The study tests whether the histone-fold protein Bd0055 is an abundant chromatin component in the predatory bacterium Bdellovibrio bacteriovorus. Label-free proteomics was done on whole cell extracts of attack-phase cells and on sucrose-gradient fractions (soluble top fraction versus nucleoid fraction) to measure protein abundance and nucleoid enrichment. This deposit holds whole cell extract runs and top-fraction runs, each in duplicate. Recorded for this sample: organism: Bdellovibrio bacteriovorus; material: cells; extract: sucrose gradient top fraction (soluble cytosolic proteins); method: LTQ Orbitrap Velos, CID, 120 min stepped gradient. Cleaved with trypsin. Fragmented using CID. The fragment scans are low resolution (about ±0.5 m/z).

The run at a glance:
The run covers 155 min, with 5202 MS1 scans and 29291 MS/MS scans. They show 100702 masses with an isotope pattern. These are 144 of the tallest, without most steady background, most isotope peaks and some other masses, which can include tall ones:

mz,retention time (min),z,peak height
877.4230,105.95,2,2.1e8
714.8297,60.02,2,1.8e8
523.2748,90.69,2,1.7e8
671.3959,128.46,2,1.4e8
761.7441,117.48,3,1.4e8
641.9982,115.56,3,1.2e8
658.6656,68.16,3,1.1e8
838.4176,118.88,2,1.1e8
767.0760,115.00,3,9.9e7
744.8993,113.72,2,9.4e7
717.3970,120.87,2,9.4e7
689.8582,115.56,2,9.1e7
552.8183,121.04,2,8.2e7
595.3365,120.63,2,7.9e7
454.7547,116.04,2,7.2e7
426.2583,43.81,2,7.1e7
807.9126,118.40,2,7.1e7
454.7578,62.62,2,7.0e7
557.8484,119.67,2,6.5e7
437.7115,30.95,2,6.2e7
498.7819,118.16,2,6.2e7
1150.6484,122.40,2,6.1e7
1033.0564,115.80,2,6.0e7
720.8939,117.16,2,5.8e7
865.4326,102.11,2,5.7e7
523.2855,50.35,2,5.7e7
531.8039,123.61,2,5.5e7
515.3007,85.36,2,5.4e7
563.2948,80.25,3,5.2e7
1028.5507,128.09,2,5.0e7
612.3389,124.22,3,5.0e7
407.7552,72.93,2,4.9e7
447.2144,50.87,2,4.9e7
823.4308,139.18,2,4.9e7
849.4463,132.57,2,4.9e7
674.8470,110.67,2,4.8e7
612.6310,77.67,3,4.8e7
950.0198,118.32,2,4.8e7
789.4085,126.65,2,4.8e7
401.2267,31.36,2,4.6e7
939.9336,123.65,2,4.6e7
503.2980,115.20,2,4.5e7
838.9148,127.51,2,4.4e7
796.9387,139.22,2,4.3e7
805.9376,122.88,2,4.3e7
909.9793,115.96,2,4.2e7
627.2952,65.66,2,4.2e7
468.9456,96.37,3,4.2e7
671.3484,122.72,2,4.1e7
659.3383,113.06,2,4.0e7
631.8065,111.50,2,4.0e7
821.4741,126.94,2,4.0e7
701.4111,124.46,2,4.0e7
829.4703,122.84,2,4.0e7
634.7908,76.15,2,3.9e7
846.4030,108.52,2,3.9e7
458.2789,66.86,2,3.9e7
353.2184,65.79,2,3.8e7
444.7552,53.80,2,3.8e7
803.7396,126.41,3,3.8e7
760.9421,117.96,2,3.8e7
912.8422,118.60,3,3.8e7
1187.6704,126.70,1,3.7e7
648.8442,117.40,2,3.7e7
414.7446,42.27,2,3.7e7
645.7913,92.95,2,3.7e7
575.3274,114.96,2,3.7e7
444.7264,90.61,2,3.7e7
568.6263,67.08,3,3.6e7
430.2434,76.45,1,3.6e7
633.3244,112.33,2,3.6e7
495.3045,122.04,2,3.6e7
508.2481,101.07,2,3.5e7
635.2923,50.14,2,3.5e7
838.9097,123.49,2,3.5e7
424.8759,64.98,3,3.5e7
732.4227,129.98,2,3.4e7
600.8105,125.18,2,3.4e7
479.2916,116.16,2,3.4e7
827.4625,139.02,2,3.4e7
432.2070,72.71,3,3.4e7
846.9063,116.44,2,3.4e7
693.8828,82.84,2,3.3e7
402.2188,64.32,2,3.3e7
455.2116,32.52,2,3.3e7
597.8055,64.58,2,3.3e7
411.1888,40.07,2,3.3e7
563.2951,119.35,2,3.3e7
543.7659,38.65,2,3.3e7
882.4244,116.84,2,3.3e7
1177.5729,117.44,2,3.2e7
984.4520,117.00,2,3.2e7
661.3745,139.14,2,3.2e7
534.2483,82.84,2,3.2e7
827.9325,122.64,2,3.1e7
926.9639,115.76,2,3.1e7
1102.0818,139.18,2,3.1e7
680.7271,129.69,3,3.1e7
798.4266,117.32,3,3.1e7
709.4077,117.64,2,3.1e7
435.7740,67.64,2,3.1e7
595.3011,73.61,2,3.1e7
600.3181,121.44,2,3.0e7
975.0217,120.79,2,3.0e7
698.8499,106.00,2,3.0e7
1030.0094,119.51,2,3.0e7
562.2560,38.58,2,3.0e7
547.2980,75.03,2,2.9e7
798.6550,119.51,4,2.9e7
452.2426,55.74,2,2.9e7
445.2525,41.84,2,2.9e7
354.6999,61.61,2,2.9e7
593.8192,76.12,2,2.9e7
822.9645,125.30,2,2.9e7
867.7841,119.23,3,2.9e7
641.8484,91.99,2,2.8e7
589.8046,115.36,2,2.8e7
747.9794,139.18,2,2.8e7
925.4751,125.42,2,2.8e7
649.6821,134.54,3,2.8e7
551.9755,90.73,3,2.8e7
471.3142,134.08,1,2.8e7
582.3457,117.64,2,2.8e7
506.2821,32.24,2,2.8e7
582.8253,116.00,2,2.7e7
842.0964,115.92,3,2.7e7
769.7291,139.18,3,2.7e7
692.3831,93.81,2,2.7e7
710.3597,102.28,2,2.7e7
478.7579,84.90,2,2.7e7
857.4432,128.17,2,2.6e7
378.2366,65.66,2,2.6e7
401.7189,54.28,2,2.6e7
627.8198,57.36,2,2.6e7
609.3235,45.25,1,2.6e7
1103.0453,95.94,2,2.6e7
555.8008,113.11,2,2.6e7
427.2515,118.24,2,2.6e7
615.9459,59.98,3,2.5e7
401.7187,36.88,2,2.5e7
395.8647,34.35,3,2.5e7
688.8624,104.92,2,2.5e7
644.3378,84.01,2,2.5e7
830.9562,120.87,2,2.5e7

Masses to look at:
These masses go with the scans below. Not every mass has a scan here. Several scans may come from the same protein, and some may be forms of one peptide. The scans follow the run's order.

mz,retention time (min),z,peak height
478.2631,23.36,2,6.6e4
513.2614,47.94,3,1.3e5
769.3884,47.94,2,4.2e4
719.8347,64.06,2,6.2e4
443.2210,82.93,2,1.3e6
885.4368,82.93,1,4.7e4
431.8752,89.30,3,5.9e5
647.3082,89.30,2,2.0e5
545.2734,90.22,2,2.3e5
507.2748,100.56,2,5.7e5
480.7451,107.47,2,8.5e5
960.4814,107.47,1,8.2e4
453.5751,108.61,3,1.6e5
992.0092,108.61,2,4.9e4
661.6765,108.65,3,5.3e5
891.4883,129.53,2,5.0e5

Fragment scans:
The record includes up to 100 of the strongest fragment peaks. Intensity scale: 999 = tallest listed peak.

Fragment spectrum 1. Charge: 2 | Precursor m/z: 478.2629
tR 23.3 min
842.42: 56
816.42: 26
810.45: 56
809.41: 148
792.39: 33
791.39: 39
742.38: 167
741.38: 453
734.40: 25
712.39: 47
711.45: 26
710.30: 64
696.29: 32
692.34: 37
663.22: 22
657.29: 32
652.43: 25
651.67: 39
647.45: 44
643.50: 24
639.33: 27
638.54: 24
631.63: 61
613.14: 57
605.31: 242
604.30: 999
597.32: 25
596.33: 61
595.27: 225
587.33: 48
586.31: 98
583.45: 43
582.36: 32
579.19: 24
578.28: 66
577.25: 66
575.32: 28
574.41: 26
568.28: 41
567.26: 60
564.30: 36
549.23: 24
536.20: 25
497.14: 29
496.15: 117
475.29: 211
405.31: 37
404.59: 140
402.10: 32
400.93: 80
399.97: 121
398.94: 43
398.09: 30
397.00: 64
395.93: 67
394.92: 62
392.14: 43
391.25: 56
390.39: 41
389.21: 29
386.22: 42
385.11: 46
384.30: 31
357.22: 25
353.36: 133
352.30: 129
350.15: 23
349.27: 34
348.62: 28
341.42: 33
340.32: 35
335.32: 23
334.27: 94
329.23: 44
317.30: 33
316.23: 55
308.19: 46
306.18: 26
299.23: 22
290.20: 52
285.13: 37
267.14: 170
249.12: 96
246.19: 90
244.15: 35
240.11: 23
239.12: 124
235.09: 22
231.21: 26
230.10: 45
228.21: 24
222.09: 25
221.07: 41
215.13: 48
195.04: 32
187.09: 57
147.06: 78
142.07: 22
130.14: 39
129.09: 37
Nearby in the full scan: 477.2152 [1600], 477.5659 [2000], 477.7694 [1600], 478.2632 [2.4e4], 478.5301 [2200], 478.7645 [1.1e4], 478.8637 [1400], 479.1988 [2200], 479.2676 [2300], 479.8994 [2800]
Peak assignments: y(1)-H2O 129.09, y(1) 147.06, a(2) 187.09, b(2) 215.13, y(2)-H2O 228.21, y(2) 246.19, b(3)-H2O 334.27, b(3) 352.30, y(3)-NH3 357.22, y(4) 475.29, b(5)-H2O 564.30, b(5) 582.36, y(5)-H2O 586.31, y(5) 604.30, y(5) isotope 605.31, b(6)-H2O 692.34, b(6) 710.30, b(6) isotope 711.45, y(6) 741.38, y(6) isotope 742.38, b(7)-H2O 791.39, b(7) 809.41, b(7) isotope 810.45, y(7) 842.42
Leading candidate: LTHETQVK
Estimated probability: 99%
Protein: HutD-family protein (Bd2277, Q6MKV0)

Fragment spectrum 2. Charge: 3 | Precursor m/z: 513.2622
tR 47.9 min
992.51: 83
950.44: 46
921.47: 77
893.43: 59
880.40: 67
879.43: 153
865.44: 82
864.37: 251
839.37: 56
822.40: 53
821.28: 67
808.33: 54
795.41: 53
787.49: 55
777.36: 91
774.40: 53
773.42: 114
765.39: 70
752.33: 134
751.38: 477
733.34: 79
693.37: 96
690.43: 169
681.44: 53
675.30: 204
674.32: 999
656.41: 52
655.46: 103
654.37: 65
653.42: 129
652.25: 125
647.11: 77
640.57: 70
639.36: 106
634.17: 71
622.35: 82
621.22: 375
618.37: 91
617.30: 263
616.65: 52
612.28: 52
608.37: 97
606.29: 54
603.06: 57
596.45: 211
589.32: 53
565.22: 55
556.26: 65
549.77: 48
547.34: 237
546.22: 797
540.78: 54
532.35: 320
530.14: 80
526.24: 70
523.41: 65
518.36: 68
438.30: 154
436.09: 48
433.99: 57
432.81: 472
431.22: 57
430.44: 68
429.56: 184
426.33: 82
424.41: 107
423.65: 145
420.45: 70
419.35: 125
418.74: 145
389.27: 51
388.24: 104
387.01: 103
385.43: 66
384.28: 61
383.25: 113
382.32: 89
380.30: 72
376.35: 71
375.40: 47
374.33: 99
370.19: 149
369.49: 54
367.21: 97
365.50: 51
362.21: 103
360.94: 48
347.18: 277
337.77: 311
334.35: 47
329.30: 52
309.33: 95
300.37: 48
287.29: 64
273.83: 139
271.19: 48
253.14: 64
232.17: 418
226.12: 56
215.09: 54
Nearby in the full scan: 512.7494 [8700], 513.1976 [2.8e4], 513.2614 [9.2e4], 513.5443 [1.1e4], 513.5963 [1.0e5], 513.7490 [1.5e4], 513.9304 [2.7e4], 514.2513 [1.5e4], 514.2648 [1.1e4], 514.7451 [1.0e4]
Peak assignments: y(2)-NH3 215.09, y(2) 232.17, y(5)++ 273.83, y(6)++ 309.33, y(7)++ 337.77, y(3) 347.18, b(8)-H2O++ 367.21, b(9)++ 432.81, b(12)++ 532.35, y(5) 546.22, y(5) isotope 547.34, b(13)++ 596.45, y(6) 617.30, y(6) isotope 618.37, b(7) 652.25, y(7) 674.32, y(7) isotope 675.30, y(14)++ 690.43, b(8)-H2O 733.34, b(8) 751.38, b(8) isotope 752.33, y(8) 787.49, b(9) 864.37, b(9) isotope 865.44, b(10) 921.47, b(11) 992.51
Leading candidate: SAVEHGAVLGAAQDGR
Estimated probability: 99%
Protein: Putative oxidoreductase (ytfG, Q6MJ77)

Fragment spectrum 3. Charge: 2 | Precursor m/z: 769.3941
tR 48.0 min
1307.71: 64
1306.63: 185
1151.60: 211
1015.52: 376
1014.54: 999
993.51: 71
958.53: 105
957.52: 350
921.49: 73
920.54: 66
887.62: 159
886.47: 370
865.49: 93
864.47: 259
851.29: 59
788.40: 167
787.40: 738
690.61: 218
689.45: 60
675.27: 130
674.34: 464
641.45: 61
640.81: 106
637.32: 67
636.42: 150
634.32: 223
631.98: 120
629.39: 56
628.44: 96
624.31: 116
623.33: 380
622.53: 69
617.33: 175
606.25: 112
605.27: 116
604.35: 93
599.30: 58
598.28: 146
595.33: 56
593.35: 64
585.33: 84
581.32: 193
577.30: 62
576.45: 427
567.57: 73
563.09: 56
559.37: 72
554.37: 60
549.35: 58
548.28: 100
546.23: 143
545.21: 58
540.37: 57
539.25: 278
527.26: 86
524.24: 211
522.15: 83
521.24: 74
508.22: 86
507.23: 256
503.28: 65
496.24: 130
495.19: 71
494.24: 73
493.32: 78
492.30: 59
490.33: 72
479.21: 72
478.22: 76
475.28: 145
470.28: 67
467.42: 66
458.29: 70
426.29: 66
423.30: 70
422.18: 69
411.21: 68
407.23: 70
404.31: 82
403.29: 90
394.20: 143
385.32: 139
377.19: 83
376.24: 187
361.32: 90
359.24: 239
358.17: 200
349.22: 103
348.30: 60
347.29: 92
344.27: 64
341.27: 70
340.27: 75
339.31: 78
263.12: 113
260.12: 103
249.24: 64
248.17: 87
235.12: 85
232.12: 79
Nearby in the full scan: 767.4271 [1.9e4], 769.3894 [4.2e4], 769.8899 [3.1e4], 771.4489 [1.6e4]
Same neutral mass as scan 2, at another charge and at about the same time. Shared peaks include that scan's b(10), y(2), y(3), y(5), y(6), y(7), y(8) and y(14)++.
Peak assignments: y(2) 232.12, y(3) 347.29, a(4) 359.24, b(8)++ 376.24, y(8)++ 394.20, y(4)-NH3 458.29, y(4) 475.28, a(5) 496.24, b(5) 524.24, y(5) 546.23, y(12)++ 576.45, b(6) 581.32, y(6) 617.33, b(7)-H2O 634.32, y(13)++ 640.81, y(7) 674.34, y(7) isotope 675.27, y(14)++ 690.61, y(8) 787.40, y(8) isotope 788.40, b(9) 864.47, b(9) isotope 865.49, y(9) 886.47, y(9) isotope 887.62, b(10) 921.49, y(10) 957.52, y(10) isotope 958.53, y(11) 1014.54, y(11) isotope 1015.52, y(12) 1151.60, b(14) 1306.63, b(14) isotope 1307.71
Leading candidate: SAVEHGAVLGAAQDGR
Estimated probability: 90%
Protein: Putative oxidoreductase (ytfG, Q6MJ77)

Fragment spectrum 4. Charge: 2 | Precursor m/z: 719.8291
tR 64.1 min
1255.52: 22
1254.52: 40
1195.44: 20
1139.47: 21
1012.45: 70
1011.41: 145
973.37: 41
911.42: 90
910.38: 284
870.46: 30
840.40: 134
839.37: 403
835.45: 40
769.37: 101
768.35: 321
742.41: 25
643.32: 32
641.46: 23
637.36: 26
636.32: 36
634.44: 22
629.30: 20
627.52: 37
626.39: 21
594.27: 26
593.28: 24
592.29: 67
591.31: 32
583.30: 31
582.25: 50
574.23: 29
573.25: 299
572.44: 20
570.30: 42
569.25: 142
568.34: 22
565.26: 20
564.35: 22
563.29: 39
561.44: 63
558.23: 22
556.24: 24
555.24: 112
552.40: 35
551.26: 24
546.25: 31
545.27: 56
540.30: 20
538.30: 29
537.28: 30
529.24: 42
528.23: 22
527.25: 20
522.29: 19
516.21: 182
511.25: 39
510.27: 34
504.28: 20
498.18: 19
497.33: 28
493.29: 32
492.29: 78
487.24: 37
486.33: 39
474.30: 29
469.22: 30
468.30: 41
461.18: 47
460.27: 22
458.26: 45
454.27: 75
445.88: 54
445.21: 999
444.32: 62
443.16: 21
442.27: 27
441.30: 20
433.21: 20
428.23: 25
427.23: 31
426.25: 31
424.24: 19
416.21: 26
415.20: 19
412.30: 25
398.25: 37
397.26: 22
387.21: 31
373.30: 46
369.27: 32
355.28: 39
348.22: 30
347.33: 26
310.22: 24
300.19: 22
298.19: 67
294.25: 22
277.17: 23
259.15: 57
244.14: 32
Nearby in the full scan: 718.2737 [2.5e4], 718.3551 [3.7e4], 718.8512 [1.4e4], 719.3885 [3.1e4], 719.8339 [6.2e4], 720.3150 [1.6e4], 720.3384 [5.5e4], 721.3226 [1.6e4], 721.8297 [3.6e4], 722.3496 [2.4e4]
Peak assignments: y(2)-NH3 277.17, y(2) 294.25, b(3) 300.19, b(4) 428.23, y(3) 454.27, b(5)-H2O 511.25, b(5) 529.24, y(4)-H2O 551.26, y(4) 569.25, b(6)-H2O 582.25, b(8) 742.41, y(6) 768.35, y(6) isotope 769.37, y(7) 839.37, y(7) isotope 840.40, b(9) 870.46, y(8) 910.38, y(8) isotope 911.42, y(9) 1011.41, y(9) isotope 1012.45, y(10) 1139.47, y(11) 1254.52, y(11) isotope 1255.52
Leading candidate: IADQTAAAQDC(cam)FK
Estimated probability: 90%
Protein: HutD-family protein (Bd2277, Q6MKV0)

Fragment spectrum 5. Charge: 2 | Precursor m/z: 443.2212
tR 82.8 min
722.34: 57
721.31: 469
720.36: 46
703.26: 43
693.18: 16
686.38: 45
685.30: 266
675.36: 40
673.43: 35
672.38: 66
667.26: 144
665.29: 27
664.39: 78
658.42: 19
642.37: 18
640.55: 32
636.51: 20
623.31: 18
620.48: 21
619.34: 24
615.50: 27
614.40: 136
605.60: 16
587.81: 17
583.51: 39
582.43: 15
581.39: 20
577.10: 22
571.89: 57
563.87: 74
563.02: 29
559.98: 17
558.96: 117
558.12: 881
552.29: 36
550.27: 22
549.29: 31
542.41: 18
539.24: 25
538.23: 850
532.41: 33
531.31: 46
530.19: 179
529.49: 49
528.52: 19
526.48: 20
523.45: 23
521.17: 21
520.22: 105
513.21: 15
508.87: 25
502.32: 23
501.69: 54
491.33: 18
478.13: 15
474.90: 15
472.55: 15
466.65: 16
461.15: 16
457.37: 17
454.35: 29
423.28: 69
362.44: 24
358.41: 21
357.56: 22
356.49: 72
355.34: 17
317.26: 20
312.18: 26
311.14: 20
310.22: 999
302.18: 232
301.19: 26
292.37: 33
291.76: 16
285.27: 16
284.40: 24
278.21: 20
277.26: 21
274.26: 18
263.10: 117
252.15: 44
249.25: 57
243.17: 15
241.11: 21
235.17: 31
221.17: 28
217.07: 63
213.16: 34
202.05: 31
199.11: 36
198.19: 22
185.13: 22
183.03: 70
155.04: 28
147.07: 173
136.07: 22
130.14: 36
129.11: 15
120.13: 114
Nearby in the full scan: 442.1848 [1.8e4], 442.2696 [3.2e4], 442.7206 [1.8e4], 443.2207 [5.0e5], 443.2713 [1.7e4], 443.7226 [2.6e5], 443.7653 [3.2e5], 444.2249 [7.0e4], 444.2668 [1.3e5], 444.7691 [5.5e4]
Peak assignments: imm(F) 120.13, imm(Y) 136.07, y(1) 147.07, b(2)-H2O 183.03, y(2) 310.22, y(3) 423.28, y(4)-H2O 520.22, y(4) 538.23, y(4) isotope 539.24, b(5)-H2O 558.12, b(5)-H2O isotope 558.96, y(5)-H2O 667.26, y(5) 685.30, y(5) isotope 686.38, b(6)-H2O 721.31, b(6)-H2O isotope 722.34
Leading candidate: EAFDLYK
Estimated probability: 98%
Protein: Inorganic pyrophosphatase (ppa, A0A1Z3NBQ6)

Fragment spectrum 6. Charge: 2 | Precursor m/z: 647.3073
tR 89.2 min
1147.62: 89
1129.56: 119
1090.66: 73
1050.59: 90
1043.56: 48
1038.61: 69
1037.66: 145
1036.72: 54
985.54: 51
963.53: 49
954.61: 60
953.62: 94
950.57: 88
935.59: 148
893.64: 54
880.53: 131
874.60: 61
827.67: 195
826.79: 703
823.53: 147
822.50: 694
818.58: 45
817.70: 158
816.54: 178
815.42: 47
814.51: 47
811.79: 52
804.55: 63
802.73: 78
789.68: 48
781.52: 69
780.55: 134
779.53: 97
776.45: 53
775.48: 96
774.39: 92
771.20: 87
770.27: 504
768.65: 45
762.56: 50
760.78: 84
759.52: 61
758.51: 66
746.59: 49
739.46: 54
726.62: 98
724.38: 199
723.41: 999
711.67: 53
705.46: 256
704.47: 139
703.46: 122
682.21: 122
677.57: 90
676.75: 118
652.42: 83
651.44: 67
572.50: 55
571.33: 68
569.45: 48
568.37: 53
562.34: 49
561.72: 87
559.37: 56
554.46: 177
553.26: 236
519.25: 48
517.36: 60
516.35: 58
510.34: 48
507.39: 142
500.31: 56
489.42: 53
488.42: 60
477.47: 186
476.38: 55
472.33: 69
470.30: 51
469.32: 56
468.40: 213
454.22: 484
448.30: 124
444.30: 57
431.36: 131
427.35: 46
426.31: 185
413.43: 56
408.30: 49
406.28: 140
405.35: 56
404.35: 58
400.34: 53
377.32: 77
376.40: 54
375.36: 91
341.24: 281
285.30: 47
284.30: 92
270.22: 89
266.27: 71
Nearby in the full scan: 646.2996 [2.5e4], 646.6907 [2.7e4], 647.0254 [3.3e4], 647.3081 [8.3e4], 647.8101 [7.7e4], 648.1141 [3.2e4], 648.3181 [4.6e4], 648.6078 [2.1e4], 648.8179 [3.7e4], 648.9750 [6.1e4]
Peak assignments: y(2)-H2O 266.27, y(2) 284.30, b(4)-H2O 341.24, y(3) 431.36, b(5)-H2O 454.22, y(7)++ 468.40, b(5) 472.33, b(6)-H2O 553.26, b(6) 571.33, y(5)-H2O 705.46, y(5) 723.41, y(5) isotope 724.38, y(6)-H2O 804.55, y(6) 822.50, y(6) isotope 823.53, y(7) 935.59, y(8) 1050.59, y(9)-NH3 1090.66, b(10)-H2O 1129.56, b(10) 1147.62
Leading candidate: EGGDLVEYFHK
Estimated probability: 99%
Protein: MurD protein (murD, Q6MRM3)

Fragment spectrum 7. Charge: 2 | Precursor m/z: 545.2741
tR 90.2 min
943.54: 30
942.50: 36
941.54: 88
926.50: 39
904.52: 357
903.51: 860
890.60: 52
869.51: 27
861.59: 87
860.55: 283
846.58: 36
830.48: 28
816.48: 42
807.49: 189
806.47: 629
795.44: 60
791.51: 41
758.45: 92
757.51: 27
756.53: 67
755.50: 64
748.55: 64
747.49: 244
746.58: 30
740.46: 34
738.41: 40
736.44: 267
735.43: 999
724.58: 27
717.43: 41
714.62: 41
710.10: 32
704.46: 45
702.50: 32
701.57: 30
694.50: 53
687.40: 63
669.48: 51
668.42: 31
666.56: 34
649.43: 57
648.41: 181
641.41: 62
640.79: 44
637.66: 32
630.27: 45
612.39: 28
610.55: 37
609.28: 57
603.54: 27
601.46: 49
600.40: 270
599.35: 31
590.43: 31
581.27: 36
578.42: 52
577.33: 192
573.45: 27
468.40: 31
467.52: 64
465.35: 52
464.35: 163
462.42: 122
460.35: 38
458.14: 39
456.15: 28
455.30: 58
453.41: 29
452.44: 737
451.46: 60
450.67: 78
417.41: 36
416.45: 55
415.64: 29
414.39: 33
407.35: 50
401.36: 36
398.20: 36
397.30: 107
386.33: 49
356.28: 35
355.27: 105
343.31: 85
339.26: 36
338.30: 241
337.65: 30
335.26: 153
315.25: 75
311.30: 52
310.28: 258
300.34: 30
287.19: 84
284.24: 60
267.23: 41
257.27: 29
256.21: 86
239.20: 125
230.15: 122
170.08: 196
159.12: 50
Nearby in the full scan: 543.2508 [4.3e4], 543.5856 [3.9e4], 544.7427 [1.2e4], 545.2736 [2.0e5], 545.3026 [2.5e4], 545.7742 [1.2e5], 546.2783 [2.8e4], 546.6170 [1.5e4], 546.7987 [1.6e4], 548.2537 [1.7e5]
Peak assignments: a(2) 256.21, b(2) 284.24, y(3) 335.26, b(3) 355.27, b(3) isotope 356.28, y(9)++ 452.44, y(4) 464.35, y(4) isotope 465.35, y(5) 577.33, y(5) isotope 578.42, y(6) 648.41, y(6) isotope 649.43, y(7)-H2O 717.43, y(7) 735.43, y(7) isotope 736.44, b(7) 755.50, y(8) 806.47, y(8) isotope 807.49, y(9) 903.51, y(9) isotope 904.52
Leading candidate: WPASAIEGMK
Estimated probability: 99%
Protein: MurD protein (murD, Q6MRM3)

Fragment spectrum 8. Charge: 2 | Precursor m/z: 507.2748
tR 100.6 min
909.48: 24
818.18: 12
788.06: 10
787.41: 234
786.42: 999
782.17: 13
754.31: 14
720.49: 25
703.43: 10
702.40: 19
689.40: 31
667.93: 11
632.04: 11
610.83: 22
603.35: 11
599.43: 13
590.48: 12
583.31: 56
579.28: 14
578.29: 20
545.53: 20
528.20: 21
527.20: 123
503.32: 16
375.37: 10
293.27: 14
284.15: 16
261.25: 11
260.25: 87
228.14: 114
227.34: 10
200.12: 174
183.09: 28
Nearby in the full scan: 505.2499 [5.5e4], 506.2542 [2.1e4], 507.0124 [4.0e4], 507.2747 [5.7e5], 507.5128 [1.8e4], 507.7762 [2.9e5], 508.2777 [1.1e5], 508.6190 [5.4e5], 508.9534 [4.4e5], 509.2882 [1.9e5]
Peak assignments: a(2) 200.12, b(2) 228.14, y(2) 260.25, y(5) 689.40, y(6) 786.42, y(6) isotope 787.41
Leading candidate: NLPWQDLK
Estimated probability: 99%
Protein: MurD protein (murD, Q6MRM3)

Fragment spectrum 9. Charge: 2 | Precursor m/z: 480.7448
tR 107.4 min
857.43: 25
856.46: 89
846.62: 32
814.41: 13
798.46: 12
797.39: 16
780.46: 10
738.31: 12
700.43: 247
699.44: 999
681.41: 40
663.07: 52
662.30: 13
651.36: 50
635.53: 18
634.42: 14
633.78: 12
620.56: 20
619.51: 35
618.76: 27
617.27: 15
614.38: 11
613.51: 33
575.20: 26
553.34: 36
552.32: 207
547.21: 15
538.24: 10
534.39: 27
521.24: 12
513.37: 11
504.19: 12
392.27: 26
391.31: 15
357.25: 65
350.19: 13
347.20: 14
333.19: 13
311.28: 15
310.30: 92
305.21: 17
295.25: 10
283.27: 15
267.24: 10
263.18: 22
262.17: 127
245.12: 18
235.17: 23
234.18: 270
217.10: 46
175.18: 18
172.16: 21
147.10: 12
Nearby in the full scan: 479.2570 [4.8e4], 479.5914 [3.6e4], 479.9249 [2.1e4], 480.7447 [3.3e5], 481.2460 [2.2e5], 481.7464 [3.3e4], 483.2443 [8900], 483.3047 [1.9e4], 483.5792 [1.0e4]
Peak assignments: a(2) 234.18, b(2) 262.17, y(2) 310.30, b(3)-NH3 392.27, y(4)-H2O 534.39, y(4) 552.32, y(4) isotope 553.34, b(5) 651.36, y(5)-H2O 681.41, y(5) 699.44, y(5) isotope 700.43, y(6) 846.62
Leading candidate: NFFEIYK
Estimated probability: 99%
Protein: Inorganic pyrophosphatase (ppa, A0A1Z3NBQ6)

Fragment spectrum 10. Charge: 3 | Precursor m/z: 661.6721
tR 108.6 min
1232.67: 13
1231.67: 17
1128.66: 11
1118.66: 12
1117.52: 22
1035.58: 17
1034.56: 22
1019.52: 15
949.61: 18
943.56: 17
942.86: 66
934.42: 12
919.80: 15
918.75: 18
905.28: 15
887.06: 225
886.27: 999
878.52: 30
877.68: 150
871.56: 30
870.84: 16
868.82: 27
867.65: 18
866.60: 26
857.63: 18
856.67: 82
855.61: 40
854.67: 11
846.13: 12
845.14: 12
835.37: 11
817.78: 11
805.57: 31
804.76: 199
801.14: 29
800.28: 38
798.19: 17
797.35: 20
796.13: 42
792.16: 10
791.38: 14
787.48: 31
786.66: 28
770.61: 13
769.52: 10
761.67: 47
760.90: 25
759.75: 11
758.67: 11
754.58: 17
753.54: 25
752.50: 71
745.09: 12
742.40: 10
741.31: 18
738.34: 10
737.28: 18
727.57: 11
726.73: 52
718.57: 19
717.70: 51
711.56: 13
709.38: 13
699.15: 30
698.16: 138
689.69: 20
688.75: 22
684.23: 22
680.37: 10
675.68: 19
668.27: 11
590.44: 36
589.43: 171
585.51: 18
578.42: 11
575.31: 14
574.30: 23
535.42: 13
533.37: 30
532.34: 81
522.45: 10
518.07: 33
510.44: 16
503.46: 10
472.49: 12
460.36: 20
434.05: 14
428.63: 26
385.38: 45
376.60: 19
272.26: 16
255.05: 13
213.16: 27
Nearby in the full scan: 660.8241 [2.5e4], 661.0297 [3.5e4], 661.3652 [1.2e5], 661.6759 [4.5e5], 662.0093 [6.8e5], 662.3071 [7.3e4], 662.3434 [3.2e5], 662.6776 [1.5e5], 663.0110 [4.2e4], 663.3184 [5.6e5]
Peak assignments: b(2) 213.16, y(3) 385.38, y(9)++ 518.07, y(4) 532.34, y(4) isotope 533.37, y(5) 589.43, y(5) isotope 590.44, b(12)++ 698.16, b(13)++ 726.73, y(6) 752.50, y(6) isotope 753.54, y(13)++ 760.90, b(7) 786.66, b(14)++ 800.28, y(14)++ 804.76, b(15)++ 856.67, y(7) 866.60, y(7) isotope 867.65, y(15)++ 886.27, y(16)++ 942.86, y(9) 1034.56, y(9) isotope 1035.58, b(10) 1117.52, b(10) isotope 1118.66
Leading candidate: VLYSSVHYPANYGFIPR
Estimated probability: 99%
Protein: Inorganic pyrophosphatase (ppa, A0A1Z3NBQ6)

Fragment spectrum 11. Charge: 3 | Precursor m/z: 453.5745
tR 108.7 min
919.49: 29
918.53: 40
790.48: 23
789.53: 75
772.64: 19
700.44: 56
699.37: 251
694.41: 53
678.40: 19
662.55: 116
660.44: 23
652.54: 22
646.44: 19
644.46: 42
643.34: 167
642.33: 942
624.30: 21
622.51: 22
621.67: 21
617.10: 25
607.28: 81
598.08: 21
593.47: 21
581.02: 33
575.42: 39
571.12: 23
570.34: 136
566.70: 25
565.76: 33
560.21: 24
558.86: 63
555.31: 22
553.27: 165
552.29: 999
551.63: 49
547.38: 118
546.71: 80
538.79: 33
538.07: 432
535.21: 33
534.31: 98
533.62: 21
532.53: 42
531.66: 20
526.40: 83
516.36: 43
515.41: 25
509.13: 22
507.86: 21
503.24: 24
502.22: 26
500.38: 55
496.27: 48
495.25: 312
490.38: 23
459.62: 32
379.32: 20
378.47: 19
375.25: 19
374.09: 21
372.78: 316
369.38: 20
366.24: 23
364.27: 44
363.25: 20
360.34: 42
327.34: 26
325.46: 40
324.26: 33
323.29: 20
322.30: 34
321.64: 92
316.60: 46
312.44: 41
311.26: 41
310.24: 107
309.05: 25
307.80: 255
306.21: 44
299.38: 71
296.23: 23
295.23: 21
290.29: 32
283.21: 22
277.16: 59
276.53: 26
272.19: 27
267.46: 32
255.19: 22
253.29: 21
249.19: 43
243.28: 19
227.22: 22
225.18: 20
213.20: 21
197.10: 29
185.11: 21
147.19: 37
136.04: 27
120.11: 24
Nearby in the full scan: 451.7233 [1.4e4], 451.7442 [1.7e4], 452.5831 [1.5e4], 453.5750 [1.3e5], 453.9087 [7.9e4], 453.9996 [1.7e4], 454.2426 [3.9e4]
Against scan 9, this peptide measures about 398.23 Da heavier. Recurring here: scan 9's y(2), y(4) and y(5). Moved by the same mass: that scan's b(2) to 660.44 (b(5) here).
Peak assignments: imm(F) 120.11, imm(Y) 136.04, y(1) 147.19, y(2) 310.24, b(5)-H2O++ 321.64, y(8)+++ 372.78, b(4)-H2O 495.25, y(4)-H2O 534.31, y(4)-H2O isotope 535.21, y(4) 552.29, y(4) isotope 553.27, b(9)++ 607.28, b(5)-H2O 642.33, b(5)-H2O isotope 643.34, b(5) 660.44, y(5) 699.37, y(5) isotope 700.44
Leading candidate: EIRNFFEIYK
Estimated probability: 95%
Protein: Inorganic pyrophosphatase (ppa, A0A1Z3NBQ6)

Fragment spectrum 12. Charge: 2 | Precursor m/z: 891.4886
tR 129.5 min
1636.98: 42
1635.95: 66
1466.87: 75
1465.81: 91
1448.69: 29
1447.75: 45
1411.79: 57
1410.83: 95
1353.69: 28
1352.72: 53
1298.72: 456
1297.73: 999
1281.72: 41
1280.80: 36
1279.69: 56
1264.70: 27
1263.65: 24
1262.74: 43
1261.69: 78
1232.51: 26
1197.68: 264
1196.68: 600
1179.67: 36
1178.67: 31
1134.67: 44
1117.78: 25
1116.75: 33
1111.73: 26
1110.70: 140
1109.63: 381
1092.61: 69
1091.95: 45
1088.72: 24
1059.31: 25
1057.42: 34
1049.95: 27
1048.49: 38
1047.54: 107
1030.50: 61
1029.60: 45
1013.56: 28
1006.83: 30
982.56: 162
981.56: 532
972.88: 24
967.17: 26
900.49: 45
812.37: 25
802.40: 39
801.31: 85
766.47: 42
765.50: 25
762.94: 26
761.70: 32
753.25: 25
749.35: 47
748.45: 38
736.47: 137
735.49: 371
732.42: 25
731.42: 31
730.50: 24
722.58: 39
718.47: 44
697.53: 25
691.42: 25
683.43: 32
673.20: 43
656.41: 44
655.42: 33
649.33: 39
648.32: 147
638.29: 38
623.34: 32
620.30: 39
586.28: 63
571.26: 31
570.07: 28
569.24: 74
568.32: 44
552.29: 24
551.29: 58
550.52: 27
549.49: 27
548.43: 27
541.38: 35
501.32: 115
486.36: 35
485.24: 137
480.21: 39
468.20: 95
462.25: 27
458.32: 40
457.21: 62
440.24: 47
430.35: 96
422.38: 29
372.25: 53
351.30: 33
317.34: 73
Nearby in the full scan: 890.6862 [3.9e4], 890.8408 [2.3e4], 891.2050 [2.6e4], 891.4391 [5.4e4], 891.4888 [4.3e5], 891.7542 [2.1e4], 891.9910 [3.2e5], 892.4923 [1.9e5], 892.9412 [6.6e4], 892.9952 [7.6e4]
Peak assignments: no assignments
Leading candidate: none found

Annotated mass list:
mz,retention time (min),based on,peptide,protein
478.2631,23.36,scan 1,LTHETQVK,HutD-family protein (Q6MKV0)
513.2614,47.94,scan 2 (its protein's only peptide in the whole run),SAVEHGAVLGAAQDGR,ytfG (rests on one peptide)
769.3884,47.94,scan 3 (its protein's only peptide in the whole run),SAVEHGAVLGAAQDGR,ytfG (rests on one peptide)
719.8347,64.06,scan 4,IADQTAAAQDC(cam)FK,HutD-family protein (Q6MKV0)
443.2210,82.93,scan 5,EAFDLYK,ppa
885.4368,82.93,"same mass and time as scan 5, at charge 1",EAFDLYK,ppa
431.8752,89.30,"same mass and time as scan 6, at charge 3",EGGDLVEYFHK,murD
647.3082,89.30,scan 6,EGGDLVEYFHK,murD
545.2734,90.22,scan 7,WPASAIEGMK,murD
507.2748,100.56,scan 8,NLPWQDLK,murD
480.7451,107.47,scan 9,NFFEIYK,ppa
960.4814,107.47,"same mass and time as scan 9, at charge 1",NFFEIYK,ppa
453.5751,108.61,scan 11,EIRNFFEIYK,ppa
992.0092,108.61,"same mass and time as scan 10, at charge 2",VLYSSVHYPANYGFIPR,ppa
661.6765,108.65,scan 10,VLYSSVHYPANYGFIPR,ppa
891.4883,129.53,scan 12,unknown,-

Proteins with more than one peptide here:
- Scans 1 and 4: 2 peptides of HutD-family protein (Bd2277, Q6MKV0). These scans cover residues 160-180 of its 199 residues.
- Scans 5, 9, 10 and 11: 4 peptides of Inorganic pyrophosphatase (ppa, A0A1Z3NBQ6). These scans cover residues 45-61, 132-141 and 165-171 of its 186 residues.
- Scans 6, 7 and 8: 3 peptides of MurD protein (murD, Q6MRM3). These scans cover residues 201-211, 259-268 and 327-334 of its 418 residues.